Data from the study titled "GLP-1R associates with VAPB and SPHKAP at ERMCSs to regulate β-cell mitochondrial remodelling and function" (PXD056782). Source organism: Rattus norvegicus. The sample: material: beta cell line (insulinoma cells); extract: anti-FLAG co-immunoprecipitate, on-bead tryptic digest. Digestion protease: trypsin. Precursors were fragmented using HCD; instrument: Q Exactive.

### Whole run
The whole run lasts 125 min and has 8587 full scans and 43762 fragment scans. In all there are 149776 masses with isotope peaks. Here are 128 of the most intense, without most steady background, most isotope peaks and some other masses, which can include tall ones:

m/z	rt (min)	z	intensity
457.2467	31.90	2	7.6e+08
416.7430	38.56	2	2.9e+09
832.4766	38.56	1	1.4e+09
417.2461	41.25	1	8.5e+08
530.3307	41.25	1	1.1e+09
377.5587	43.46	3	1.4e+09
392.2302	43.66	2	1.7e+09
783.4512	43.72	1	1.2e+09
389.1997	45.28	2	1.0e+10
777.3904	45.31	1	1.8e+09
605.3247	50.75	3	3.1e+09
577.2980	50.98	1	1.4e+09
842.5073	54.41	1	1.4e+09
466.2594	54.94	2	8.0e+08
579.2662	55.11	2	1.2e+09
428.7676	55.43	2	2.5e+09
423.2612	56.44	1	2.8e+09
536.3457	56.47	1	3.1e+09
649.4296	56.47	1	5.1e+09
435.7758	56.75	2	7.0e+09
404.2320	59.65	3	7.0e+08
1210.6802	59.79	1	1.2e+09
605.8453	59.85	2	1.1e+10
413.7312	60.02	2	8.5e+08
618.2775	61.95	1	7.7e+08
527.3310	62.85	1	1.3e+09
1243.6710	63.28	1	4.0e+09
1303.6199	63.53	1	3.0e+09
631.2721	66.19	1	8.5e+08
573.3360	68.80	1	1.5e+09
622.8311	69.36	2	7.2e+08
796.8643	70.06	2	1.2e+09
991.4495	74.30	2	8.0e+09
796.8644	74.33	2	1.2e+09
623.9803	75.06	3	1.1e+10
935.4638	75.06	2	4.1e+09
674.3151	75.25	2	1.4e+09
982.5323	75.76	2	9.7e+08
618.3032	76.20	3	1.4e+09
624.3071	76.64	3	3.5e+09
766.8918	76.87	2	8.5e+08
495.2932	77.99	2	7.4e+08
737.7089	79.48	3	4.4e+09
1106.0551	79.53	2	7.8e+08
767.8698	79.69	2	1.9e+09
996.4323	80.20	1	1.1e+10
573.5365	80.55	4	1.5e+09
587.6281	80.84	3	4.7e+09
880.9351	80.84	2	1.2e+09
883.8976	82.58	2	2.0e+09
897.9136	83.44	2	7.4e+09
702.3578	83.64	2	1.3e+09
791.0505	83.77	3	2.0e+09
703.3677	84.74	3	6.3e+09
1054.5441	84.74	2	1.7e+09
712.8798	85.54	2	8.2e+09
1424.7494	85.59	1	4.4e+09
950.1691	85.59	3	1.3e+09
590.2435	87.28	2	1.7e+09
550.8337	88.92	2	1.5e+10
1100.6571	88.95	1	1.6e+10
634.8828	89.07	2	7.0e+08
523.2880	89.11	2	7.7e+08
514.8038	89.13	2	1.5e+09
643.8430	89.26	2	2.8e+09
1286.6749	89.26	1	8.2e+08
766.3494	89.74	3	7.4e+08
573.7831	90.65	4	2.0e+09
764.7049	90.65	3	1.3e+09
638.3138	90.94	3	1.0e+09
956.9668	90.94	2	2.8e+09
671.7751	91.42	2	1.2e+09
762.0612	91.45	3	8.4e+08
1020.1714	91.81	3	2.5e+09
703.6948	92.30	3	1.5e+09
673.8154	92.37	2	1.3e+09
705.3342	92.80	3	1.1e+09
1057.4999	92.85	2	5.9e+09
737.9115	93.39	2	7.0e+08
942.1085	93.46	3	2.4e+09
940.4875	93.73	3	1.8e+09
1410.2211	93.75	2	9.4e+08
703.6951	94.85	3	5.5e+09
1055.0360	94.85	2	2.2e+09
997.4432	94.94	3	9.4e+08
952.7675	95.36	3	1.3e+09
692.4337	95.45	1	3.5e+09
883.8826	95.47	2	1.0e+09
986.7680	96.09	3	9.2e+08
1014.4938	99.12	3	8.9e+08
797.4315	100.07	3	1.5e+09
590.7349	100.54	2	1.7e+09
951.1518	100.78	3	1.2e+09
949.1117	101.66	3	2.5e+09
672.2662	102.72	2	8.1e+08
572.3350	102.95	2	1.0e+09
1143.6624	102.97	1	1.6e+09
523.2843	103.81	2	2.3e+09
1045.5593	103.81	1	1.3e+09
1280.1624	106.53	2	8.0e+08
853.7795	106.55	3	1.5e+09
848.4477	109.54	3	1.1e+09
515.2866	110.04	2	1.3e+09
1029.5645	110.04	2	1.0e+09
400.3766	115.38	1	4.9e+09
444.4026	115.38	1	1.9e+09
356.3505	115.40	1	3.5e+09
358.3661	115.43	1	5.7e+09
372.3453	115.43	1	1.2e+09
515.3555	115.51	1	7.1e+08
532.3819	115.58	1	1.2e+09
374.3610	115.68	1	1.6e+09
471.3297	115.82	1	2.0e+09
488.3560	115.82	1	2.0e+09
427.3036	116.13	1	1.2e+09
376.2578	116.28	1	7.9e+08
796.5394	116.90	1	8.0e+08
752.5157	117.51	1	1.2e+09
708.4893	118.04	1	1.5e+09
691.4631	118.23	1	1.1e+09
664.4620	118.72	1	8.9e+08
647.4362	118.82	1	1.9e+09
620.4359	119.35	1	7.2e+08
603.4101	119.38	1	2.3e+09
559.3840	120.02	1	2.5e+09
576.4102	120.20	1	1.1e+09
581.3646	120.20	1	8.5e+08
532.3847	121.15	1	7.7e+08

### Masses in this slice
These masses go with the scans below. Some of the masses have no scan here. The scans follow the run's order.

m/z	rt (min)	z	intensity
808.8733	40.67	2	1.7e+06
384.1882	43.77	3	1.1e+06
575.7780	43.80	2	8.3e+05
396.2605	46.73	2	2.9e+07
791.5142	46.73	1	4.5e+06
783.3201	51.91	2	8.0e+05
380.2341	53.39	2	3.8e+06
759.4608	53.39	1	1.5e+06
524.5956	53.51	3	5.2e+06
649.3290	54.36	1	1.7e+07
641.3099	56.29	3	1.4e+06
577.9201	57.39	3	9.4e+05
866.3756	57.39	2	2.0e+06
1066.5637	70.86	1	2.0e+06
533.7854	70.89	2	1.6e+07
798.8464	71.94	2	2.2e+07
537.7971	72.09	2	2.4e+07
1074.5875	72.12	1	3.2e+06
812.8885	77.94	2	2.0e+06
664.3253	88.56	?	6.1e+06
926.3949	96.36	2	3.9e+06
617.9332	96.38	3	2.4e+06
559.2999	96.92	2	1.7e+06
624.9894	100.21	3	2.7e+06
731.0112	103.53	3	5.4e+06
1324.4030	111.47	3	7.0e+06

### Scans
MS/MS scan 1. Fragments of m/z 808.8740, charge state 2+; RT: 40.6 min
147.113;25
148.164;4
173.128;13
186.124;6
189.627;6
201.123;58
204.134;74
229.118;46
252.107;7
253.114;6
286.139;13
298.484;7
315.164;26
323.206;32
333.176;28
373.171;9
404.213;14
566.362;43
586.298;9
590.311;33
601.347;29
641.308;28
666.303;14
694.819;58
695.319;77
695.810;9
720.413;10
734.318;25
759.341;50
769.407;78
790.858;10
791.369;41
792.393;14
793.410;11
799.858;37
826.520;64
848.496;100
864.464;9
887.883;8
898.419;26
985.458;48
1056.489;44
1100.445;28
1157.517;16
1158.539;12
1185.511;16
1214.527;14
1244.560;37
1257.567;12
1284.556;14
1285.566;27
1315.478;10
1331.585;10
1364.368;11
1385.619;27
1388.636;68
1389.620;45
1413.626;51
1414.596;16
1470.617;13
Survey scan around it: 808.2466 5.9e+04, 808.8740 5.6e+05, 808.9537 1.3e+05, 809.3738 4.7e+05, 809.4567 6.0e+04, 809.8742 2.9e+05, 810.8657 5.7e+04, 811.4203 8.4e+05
Matched peaks: nothing assigned
Possible sequences: no reliable match

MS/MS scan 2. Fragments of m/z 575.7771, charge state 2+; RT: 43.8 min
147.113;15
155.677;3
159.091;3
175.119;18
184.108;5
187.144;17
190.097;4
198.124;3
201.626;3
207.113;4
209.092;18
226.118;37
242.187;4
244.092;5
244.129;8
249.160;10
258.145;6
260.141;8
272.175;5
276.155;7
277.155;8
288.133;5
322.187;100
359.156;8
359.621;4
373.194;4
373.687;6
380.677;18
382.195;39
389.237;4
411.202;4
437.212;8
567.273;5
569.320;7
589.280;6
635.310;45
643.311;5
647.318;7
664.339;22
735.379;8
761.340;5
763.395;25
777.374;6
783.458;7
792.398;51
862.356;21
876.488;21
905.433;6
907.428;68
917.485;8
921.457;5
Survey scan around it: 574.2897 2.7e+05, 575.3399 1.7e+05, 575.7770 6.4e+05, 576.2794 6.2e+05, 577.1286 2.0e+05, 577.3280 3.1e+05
Matched peaks:
175.119: y1 +R
322.187: y2 +F
437.212: y3 +D
664.339: y5 +QV
735.379: y6 +A
792.398: y7 +G
907.428: y8 +D
244.129: b2 +DK
359.156: b3 +D
647.318: y5-NH3
226.118: b2-H2O
244.092: int. DGA
Possible sequences:
1. DKDGAQVDFR (firm, 99%)

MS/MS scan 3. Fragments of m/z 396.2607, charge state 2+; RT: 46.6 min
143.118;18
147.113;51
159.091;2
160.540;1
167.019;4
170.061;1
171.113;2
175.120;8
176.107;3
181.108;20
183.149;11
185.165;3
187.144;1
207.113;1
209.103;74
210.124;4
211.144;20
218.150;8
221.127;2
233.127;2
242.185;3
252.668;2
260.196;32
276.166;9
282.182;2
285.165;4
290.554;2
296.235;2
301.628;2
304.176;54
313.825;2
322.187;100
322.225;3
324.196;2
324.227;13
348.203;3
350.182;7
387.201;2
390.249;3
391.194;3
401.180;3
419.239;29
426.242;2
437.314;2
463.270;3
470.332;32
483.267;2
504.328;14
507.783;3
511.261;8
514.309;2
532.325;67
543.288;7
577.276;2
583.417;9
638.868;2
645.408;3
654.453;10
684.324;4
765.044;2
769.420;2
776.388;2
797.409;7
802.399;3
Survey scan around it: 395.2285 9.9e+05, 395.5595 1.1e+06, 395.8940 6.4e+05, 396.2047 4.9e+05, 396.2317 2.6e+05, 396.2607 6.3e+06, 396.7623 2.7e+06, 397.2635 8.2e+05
Matched peaks:
147.113: y1 +K
260.196: y2 +I
470.332: y4 +PI
583.417: y5 +I
654.453: y6 +A
209.103: b2 +HA
322.187: b3 +I
419.239: b4 +P
210.124: b4++
532.325: b5 +I
645.408: b6 +I
242.185: y2-H2O
304.176: b3-H2O
514.309: b5-H2O
181.108: a2
504.328: a5
183.149: int. IP-CO
211.144: int. IP
282.182: int. AIP
324.227: int. IPI
437.314: int. IPII
Possible sequences:
1. HAIPIIK (firm, 99%)

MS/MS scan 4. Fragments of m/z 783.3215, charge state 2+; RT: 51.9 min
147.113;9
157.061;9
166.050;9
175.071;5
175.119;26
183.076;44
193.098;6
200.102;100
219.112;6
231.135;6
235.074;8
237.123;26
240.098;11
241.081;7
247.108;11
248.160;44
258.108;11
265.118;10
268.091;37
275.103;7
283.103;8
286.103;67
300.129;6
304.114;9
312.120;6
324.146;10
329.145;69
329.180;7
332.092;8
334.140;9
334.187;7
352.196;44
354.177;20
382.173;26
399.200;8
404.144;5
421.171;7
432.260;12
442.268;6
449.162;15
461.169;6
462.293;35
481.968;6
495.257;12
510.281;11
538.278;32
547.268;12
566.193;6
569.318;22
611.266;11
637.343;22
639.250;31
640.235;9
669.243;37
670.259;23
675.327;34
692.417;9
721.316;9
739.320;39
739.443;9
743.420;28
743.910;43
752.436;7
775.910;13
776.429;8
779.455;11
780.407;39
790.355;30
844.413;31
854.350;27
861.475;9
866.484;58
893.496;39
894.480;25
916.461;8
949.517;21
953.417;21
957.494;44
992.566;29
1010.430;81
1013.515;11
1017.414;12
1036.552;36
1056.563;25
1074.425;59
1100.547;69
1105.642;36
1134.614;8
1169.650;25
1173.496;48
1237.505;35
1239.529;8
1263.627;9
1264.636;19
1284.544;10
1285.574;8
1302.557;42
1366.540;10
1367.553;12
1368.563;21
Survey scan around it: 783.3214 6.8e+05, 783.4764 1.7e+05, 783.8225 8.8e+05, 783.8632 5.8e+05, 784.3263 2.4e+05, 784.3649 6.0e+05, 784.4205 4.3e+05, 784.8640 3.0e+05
Matched peaks:
175.119: y1 +R
611.266: y5
739.320: y6 +Q
854.350: y7 +D
1017.414: y8 +Y
1074.425: y9 +G
1237.505: y10 +Y
1366.540: y11 +E
200.102: b2 +AQ
329.145: b3 +E
547.268: y5-CH4SO
675.327: y6-CH4SO
721.316: y6-H2O
790.355: y7-CH4SO
953.417: y8-CH4SO
1010.430: y9-CH4SO
1173.496: y10-CH4SO
183.076: b2-NH3
312.120: b3-NH3
421.171: int. QEY
1367.553: y11 13C
Possible sequences:
1. AQEYGYDQSMM[Oxidation]AR (tentative, 50%)
2. AQEYGYDQSM[Oxidation]MAR (tentative, 50%)
The fragments leave the site open.

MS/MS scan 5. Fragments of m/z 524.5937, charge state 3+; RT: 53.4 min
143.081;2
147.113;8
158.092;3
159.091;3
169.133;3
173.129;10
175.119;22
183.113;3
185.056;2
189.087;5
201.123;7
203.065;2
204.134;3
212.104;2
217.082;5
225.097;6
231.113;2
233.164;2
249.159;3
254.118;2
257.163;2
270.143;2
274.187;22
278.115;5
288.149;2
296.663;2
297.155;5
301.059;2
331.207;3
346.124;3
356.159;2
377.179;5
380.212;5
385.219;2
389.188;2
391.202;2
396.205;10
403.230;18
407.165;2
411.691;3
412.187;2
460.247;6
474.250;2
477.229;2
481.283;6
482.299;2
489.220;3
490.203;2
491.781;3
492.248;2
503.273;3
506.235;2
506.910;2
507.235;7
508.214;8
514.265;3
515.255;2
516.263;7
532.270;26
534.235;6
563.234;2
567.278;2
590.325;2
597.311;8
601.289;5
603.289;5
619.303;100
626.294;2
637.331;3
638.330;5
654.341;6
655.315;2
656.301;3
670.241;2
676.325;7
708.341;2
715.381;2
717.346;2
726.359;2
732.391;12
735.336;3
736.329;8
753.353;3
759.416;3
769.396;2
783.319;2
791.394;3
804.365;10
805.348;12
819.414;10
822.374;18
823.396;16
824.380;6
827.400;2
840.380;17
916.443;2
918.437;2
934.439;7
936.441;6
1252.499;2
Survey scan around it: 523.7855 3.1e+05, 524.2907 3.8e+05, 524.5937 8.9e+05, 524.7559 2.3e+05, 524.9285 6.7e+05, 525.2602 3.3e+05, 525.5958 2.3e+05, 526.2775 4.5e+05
Matched peaks:
175.119: y1 +R
274.187: y2 +V
403.230: y3 +E
532.270: y4 +E
619.303: y5 +S
732.391: y6 +L
819.414: y7 +S
934.439: y8 +D
638.330: b6
753.353: b7 +D
377.179: b7++
840.380: b8 +S
477.229: b9++ +L
158.092: y1-NH3
257.163: y2-NH3
385.219: y3-H2O
514.265: y4-H2O
601.289: y5-H2O
916.443: y8-H2O
212.104: b2-H2O
407.165: b4-NH3
507.235: b5-H2O
508.214: b5-NH3
254.118: b5-H2O++
735.336: b7-H2O
736.329: b7-NH3
822.374: b8-H2O
411.691: b8-H2O++
412.187: b8-NH3++
936.441: b9-NH3
173.129: int. SL-CO
183.113: int. SL-H2O
185.056: int. DS-H2O
189.087: int. SE-CO
201.123: int. SL
203.065: int. DS
217.082: int. SE
346.124: int. SEE
Possible sequences:
1. QTHGTIDSLSEEVR (firm, 99%)

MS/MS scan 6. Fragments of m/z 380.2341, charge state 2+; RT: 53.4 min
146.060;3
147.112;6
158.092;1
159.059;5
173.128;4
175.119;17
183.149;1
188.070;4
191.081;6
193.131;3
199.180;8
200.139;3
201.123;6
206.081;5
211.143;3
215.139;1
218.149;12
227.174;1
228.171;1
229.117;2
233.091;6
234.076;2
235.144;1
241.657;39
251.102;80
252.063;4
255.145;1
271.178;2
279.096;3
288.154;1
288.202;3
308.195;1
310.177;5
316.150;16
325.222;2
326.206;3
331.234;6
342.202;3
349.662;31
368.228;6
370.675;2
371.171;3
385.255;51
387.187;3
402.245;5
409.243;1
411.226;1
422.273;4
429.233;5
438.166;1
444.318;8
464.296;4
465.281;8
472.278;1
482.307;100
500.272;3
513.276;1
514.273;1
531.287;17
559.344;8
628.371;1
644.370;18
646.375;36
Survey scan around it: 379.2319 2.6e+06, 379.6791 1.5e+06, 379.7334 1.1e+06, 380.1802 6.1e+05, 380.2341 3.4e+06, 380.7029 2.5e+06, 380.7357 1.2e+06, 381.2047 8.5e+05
Matched peaks:
147.112: y1 +K
218.149: y2 +A
331.234: y3 +L
444.318: y4 +I
559.344: y5 +D
646.375: y6 +S
201.123: b2 +IS
316.150: b3 +D
429.233: b4 +I
200.139: y2-H2O
411.226: b4-H2O
173.128: a2
288.154: a3
Possible sequences:
1. ISDILAK (good, 95%)

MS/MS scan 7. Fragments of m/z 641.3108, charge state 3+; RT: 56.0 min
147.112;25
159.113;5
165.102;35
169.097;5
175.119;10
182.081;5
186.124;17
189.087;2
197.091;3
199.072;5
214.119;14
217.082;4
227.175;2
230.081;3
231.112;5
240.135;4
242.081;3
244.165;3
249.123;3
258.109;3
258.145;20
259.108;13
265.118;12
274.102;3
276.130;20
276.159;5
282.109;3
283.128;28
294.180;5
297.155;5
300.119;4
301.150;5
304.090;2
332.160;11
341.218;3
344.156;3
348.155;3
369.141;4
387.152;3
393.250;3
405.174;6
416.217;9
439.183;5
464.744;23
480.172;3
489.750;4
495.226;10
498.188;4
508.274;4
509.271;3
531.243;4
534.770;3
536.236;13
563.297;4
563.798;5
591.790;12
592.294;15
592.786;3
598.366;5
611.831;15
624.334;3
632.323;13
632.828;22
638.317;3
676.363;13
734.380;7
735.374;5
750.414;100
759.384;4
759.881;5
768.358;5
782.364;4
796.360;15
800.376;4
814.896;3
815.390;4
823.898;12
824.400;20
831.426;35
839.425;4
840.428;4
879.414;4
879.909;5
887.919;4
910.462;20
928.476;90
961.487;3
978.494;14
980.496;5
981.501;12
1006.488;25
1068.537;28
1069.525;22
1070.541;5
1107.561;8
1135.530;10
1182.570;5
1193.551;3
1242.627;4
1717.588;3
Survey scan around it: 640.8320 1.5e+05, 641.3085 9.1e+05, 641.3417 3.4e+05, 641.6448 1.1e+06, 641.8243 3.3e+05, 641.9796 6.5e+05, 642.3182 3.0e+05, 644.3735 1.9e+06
Matched peaks:
147.112: y1 +K
294.180: y2 +F
393.250: y3 +V
508.274: y4 +D
734.380: y6 +PE
831.426: y7 +P
416.217: y7++
928.476: y8 +P
464.744: y8++
1242.627: y11 +EGK
759.384: y14++ +STS
823.898: y15++ +E
887.919: y16++ +Q
276.130: b2 +FQ
405.174: b3 +E
910.462: y8-H2O
814.896: y15-H2O++
815.390: y15-NH3++
259.108: b2-NH3
879.414: b16-H2O++
879.909: b16-NH3++
274.102: int. SEG
439.183: int. PPED
536.236: int. PPPED
759.881: y14++ 13C
824.400: y15++ 13C
Possible sequences:
1. FQESTSEGKPPPEDVFK (firm, 99%)

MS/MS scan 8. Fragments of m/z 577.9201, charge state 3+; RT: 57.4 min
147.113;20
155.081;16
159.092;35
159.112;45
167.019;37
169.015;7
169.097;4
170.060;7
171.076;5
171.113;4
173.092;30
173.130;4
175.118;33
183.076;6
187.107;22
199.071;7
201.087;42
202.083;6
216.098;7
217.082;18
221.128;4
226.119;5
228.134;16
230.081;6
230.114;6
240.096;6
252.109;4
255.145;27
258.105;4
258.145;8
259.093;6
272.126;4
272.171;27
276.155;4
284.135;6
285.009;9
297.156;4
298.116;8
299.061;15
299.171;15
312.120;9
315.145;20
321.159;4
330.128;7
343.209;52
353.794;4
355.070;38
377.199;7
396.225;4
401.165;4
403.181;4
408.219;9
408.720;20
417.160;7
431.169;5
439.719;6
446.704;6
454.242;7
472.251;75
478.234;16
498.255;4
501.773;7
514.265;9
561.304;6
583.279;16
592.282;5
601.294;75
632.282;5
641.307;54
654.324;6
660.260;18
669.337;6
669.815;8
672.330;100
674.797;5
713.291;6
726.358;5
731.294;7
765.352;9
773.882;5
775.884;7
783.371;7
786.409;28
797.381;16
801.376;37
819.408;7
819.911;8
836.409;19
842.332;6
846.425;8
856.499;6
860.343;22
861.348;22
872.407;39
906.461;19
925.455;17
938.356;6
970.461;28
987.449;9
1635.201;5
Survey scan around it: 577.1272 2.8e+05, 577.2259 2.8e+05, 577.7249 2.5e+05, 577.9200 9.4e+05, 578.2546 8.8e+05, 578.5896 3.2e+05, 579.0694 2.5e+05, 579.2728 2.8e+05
Matched peaks:
175.118: y1 +R
272.171: y2 +P
343.209: y3 +A
472.251: y4 +E
601.294: y5 +E
672.330: y6 +A
801.376: y7 +E
872.407: y8 +A
315.145: b2 +WQ
660.260: b5 +SEE
731.294: b6 +A
860.343: b7 +E
255.145: y2-NH3
454.242: y4-H2O
583.279: y5-H2O
654.324: y6-H2O
783.371: y7-H2O
298.116: b2-NH3
713.291: b6-H2O
842.332: b7-H2O
169.097: int. AP
173.092: int. EA-CO
183.076: int. EA-H2O
199.071: int. SE-H2O
201.087: int. EA
216.098: int. QS
217.082: int. SE
259.093: int. EE
272.126: int. AEA
312.120: int. EEA-H2O
330.128: int. EEA
401.165: int. EAEA
417.160: int. SEEA
159.092: W immonium
861.348: b7 13C
Possible sequences:
1. WQSEEAEAEAEEAPR (firm, 99%)

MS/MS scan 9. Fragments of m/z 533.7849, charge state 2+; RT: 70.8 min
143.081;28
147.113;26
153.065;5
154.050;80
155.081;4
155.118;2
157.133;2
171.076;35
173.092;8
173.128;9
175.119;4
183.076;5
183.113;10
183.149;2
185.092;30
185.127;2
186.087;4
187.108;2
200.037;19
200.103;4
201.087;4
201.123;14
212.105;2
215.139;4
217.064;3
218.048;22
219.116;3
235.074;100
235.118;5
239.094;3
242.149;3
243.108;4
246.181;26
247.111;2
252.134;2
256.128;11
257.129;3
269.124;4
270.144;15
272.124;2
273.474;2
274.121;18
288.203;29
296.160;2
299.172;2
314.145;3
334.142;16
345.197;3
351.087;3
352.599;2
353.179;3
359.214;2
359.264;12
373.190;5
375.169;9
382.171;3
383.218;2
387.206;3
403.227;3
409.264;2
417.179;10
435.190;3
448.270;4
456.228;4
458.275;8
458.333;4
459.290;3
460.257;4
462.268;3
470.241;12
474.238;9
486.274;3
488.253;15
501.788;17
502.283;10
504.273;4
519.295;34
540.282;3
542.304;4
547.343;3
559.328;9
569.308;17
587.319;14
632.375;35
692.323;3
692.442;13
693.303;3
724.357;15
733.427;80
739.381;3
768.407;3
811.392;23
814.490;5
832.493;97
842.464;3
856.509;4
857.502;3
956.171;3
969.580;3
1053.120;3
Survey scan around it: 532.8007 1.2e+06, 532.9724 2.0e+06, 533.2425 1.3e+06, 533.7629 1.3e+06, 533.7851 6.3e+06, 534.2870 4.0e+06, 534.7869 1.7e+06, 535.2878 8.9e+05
Matched peaks:
147.113: y1 +K
246.181: y2 +V
359.264: y3 +L
519.295: y5 +GC
632.375: y6 +L
733.427: y7 +T
832.493: y8 +V
235.074: b2 +SM[Oxidation]
334.142: b3 +V
435.190: b4 +T
814.490: y8-H2O
171.076: b2-CH4SO
217.064: b2-H2O
270.144: b3-CH4SO
417.179: b4-H2O
501.788: precursor-CH4SO++
173.128: int. VT-CO
183.113: int. VT-H2O
201.123: int. VT
215.139: int. TL
219.116: int. M[Oxidation]V-CO
247.111: int. M[Oxidation]V
274.121: int. LGC
373.190: int. GCLV
375.169: int. TLGC
387.206: int. LGCL
Possible sequences:
1. SM[Oxidation]VTLGCLVK (firm, 99%)

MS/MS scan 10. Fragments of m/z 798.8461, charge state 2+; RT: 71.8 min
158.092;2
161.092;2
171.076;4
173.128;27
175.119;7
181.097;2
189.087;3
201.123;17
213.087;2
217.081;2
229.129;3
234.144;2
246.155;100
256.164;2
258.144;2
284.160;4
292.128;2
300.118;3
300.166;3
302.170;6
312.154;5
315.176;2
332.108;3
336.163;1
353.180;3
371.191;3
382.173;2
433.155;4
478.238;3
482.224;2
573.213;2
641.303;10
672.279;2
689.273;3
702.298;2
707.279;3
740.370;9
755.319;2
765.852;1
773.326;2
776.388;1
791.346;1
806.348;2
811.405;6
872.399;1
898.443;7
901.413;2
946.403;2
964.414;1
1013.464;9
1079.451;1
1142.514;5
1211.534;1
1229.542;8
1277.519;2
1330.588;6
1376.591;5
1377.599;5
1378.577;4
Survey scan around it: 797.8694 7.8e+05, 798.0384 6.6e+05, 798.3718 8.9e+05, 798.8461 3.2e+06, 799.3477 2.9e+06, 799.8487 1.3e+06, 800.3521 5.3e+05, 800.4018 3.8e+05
Matched peaks:
175.119: y1 +R
246.155: y2 +A
707.279: y5 +YYC[Dioxidation]
806.348: y6 +V
964.414: y8 +SA
1079.451: y9 +D
201.123: b2 +SL
302.170: b3 +T
791.346: b8
158.092: y1-NH3
229.129: y2-NH3
946.403: y8-H2O
284.160: b3-H2O
371.191: b4-H2O
702.298: b7-H2O
773.326: b8-H2O
872.399: b9-H2O
173.128: a2
161.092: int. TS-CO
171.076: int. TS-H2O
189.087: int. TS
217.081: int. SE
258.144: int. SAV
332.108: int. SED
433.155: int. TSED
Possible sequences:
1. SLTSEDSAVYYC[Dioxidation]AR (good, 85%)

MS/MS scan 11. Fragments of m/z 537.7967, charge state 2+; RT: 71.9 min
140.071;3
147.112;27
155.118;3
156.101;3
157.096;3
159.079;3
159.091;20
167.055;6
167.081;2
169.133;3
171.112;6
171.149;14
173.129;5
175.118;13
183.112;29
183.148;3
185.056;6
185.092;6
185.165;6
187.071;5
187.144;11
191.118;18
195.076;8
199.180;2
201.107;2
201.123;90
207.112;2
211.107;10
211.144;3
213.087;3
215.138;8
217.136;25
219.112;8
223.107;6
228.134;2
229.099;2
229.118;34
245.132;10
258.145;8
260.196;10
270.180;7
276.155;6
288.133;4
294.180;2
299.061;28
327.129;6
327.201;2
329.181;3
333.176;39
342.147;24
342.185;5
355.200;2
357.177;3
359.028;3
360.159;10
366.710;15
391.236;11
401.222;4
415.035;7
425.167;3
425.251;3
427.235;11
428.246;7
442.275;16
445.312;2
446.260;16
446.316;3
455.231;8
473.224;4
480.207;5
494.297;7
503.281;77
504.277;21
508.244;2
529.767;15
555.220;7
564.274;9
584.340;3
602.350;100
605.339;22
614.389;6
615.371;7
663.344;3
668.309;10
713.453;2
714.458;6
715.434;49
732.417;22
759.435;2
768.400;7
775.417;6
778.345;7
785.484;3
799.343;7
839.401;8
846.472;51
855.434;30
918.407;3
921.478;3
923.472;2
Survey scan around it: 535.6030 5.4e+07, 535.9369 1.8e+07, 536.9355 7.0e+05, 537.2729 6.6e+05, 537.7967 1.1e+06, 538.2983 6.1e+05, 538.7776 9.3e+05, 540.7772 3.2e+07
Matched peaks:
147.112: y1 +K
276.155: y2 +E
333.176: y3 +G
446.260: y4 +I
503.281: y5 +G
602.350: y6 +V
715.434: y7 +I
846.472: y8 +M
229.118: b2 +EV
360.159: b3 +M
258.145: y2-H2O
428.246: y4-H2O
584.340: y6-H2O
211.107: b2-H2O
342.147: b3-H2O
455.231: b4-H2O
201.123: a2
157.096: int. VG
171.112: int. GI
187.071: int. GE
217.136: int. MI-CO
228.134: int. GIG
245.132: int. MI
270.180: int. IVG
327.201: int. VGIG
357.177: int. GIGE
401.222: int. MIVG
Possible sequences:
1. EVMIVGIGEK (firm, 99%)
Another precursor seems to contribute: AFSYYGPLR [z=2] - y1 175.118, b2 219.112, y4 442.275, y5 605.339, y6 768.400, y7 855.434

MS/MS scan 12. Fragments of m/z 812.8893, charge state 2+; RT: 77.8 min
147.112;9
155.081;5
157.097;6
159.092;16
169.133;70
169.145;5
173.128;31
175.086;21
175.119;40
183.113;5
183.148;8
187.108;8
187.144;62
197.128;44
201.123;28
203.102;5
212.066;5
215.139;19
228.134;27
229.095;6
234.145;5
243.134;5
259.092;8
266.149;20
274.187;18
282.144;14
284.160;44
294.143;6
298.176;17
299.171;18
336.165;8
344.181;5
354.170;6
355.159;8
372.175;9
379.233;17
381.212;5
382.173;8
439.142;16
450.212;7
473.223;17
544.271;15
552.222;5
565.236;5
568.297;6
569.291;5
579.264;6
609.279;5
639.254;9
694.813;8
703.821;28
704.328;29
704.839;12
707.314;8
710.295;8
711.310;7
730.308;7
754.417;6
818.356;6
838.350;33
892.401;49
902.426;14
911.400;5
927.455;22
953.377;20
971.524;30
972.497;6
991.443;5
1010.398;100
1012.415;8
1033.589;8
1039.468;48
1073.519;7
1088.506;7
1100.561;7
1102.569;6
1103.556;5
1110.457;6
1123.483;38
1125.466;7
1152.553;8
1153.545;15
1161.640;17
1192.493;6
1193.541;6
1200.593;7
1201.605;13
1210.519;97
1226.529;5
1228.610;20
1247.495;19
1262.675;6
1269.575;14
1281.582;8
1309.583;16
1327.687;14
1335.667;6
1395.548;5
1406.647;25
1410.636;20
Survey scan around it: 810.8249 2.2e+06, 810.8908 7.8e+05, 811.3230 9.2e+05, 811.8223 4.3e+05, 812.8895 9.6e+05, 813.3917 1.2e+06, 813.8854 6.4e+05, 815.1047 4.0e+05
Matched peaks:
147.112: y1 +K
234.145: y2 +S
579.264: y5 +EDT
707.314: y6 +Q
892.401: y8 +GQ
1039.468: y9 +F
1152.553: y10 +L
1281.582: y11 +E
1410.636: y12 +E
215.139: b2 +TI
344.181: b3 +E
473.223: b4 +E
818.356: y7-NH3
197.128: b2-H2O
568.297: b5-H2O
187.144: a2
372.175: int. IEE
Possible sequences:
1. TIEELFGQQEDTSK (firm, 99%)

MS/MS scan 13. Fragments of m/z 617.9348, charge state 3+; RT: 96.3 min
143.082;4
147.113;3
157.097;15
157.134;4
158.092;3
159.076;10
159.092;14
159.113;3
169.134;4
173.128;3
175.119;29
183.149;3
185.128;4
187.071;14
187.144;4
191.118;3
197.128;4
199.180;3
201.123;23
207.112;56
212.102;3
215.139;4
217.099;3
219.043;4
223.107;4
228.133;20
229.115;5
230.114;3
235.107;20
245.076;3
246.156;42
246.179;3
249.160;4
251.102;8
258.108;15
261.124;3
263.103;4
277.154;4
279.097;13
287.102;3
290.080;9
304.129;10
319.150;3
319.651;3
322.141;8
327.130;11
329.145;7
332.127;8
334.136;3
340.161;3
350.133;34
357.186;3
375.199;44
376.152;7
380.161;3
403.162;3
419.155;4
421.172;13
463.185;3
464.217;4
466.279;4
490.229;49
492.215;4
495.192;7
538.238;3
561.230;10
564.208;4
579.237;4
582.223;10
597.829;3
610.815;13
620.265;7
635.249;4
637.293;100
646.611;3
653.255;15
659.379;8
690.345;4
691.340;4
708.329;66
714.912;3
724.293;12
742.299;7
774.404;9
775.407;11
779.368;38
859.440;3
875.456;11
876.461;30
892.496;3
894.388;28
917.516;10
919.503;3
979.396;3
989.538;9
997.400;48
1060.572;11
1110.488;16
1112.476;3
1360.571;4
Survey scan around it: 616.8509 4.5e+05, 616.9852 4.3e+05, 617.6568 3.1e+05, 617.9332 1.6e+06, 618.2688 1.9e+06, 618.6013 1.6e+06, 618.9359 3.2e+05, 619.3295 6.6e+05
Matched peaks:
175.119: y1 +R
246.156: y2 +A
375.199: y3 +E
490.229: y4 +D
637.293: y5 +F
319.150: y5++
708.329: y6 +A
779.368: y7 +A
894.388: y8 +D
997.400: y9 +C
1110.488: y10 +L
1360.571: y12 +SY
235.107: b2 +AY
350.133: b3 +D
421.172: b4 +A
492.215: b5 +A
579.237: b6 +S
742.299: b7 +Y
158.092: y1-NH3
357.186: y3-H2O
620.265: y5-NH3
979.396: y9-H2O
217.099: b2-H2O
332.127: b3-H2O
403.162: b4-H2O
561.230: b6-H2O
724.293: b7-H2O
207.112: a2
322.141: a3
143.082: int. AA
159.076: int. AS
187.071: int. DA
212.102: int. AAS-H2O
219.043: int. CD
223.107: int. SY-CO
230.114: int. AAS
245.076: int. DE
249.160: int. YL-CO
251.102: int. SY
258.108: int. DAA
263.103: int. FD
277.154: int. YL
279.097: int. YD
290.080: int. CDA
334.136: int. AFD
380.161: int. YLC
463.185: int. AFDE
495.192: int. YLCD
Possible sequences:
1. AYDAASYLCDAAFDEAR (firm, 99%)

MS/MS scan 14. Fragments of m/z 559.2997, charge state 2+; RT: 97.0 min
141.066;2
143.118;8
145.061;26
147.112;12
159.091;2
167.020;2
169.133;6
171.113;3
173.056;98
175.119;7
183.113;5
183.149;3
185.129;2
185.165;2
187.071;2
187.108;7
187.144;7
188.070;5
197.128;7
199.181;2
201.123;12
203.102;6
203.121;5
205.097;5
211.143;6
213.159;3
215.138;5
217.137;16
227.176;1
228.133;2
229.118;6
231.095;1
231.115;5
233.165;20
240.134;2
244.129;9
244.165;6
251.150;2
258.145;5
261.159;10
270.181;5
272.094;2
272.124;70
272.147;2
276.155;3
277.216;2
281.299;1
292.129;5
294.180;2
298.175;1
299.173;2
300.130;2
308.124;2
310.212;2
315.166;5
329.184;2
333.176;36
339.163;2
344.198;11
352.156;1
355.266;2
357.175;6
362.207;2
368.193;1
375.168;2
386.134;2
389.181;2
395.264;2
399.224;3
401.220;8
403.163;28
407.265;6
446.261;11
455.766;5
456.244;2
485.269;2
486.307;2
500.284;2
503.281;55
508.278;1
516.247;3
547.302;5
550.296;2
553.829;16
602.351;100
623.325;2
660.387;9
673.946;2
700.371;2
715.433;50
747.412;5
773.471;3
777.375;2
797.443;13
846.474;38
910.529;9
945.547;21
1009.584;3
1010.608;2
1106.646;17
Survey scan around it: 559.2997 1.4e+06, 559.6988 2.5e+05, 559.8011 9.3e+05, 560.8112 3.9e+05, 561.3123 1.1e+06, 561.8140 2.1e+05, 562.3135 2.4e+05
Relative to scan 11, this peptide measures about 43.01 Da heavier. The peaks in common include that scan's y1, y2, y3, y4, y5, y6, y7 and y8. Shifted by that mass: scan 11's b2 to 272.124, b3 to 403.163.
Matched peaks:
147.112: y1 +K
276.155: y2 +E
333.176: y3 +G
446.261: y4 +I
503.281: y5 +G
602.351: y6 +V
715.433: y7 +I
846.474: y8 +M
945.547: y9 +V
173.056: b1 +[Carbamyl]-E
272.124: b2 +V
403.163: b3 +M
516.247: b4 +I
258.145: y2-H2O
315.166: y3-H2O
485.269: y5-H2O
145.061: a1
244.129: a2
375.168: a3
550.296: precursor-H2O++
143.118: int. GI-CO
171.113: int. GI
185.165: int. IV-CO
187.071: int. GE
203.121: int. VM-CO
213.159: int. IV
228.133: int. GIG
231.115: int. VM
270.181: int. IVG
344.198: int. VMI
357.175: int. GIGE
401.220: int. MIVG
Possible sequences:
1. [Carbamyl]-EVMIVGIGEK (good, 90%)

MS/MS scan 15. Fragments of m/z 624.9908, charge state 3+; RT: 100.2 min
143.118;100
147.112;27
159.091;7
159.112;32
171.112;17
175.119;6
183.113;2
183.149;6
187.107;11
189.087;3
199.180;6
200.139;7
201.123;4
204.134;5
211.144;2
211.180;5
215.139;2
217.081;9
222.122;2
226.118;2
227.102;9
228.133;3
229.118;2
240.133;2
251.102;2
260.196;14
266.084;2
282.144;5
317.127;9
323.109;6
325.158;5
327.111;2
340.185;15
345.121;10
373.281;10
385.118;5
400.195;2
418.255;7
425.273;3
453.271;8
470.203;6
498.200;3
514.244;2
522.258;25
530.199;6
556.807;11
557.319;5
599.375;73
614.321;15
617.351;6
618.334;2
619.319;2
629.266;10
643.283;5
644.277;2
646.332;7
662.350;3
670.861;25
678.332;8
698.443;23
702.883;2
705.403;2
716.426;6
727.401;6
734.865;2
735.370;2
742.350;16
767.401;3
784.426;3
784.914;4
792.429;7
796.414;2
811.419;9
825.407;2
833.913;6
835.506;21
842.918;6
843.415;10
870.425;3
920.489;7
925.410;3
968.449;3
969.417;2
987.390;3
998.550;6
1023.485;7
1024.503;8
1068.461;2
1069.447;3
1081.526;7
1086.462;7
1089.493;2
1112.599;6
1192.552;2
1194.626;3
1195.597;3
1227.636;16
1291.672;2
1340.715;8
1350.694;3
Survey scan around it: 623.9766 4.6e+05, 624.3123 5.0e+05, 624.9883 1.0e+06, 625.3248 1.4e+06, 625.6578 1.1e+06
Matched peaks:
147.112: y1 +K
260.196: y2 +I
373.281: y3 +L
599.375: y5 +PE
698.443: y6 +V
835.506: y7 +H
418.255: y7++
1112.599: y9 +NY
556.807: y9++
1227.636: y10 +D
614.321: y10++
1340.715: y11 +L
670.861: y11++
727.401: y12++ +L
784.426: y13++ +N
171.112: b2 +GI
662.350: y11-NH3++
842.918: y14-H2O++
843.415: y14-NH3++
143.118: a2
619.319: precursor-NH3+++
200.139: int. NL-CO
201.123: int. LD-CO
227.102: int. PE
228.133: int. NL
229.118: int. LD
340.185: int. PEL
400.195: int. YHV
453.271: int. PELI
530.199: int. DNYH
Possible sequences:
1. GIC[Dioxidation]NLLDNYHVPELIK (good, 90%)

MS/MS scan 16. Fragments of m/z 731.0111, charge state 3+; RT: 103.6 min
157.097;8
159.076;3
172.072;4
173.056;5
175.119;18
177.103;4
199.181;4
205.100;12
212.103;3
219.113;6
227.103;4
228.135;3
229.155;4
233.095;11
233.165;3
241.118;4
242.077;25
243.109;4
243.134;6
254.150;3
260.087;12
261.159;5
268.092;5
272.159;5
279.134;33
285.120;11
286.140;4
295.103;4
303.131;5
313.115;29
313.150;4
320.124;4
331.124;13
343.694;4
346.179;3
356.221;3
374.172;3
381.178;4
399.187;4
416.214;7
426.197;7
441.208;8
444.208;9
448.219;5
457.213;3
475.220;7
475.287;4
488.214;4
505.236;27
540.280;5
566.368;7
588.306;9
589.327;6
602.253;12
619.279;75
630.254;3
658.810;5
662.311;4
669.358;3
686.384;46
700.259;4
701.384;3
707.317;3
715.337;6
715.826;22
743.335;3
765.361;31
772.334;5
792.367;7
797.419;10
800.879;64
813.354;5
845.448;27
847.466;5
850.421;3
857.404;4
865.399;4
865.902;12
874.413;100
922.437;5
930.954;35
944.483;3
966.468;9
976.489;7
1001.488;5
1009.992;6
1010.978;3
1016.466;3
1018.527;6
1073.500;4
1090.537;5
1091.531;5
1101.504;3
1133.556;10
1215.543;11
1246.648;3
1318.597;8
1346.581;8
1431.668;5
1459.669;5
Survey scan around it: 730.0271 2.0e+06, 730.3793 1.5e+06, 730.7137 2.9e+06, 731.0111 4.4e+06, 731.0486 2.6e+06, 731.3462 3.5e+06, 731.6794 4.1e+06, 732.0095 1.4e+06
Matched peaks: nothing assigned
Possible sequences: no reliable match

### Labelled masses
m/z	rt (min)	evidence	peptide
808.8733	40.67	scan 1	unlabelled
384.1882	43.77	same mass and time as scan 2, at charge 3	DKDGAQVDFR
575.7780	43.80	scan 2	DKDGAQVDFR
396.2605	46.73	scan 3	HAIPIIK
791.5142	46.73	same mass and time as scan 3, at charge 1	HAIPIIK
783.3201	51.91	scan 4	AQEYGYDQSMM[Oxidation]AR (site uncertain)
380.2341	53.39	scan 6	ISDILAK
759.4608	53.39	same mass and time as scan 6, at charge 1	ISDILAK
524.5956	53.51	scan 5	QTHGTIDSLSEEVR
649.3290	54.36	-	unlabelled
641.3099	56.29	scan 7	FQESTSEGKPPPEDVFK
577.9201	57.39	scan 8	WQSEEAEAEAEEAPR
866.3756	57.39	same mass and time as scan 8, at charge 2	WQSEEAEAEAEEAPR
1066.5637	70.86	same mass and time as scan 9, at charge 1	SM[Oxidation]VTLGCLVK
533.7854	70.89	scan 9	SM[Oxidation]VTLGCLVK
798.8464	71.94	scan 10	SLTSEDSAVYYC[Dioxidation]AR
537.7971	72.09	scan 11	EVMIVGIGEK
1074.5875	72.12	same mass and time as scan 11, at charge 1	EVMIVGIGEK
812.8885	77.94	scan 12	TIEELFGQQEDTSK
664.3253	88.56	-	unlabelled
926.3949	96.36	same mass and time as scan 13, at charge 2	AYDAASYLCDAAFDEAR
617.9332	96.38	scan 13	AYDAASYLCDAAFDEAR
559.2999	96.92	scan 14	[Carbamyl]-EVMIVGIGEK
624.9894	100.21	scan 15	GIC[Dioxidation]NLLDNYHVPELIK
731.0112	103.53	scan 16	unlabelled
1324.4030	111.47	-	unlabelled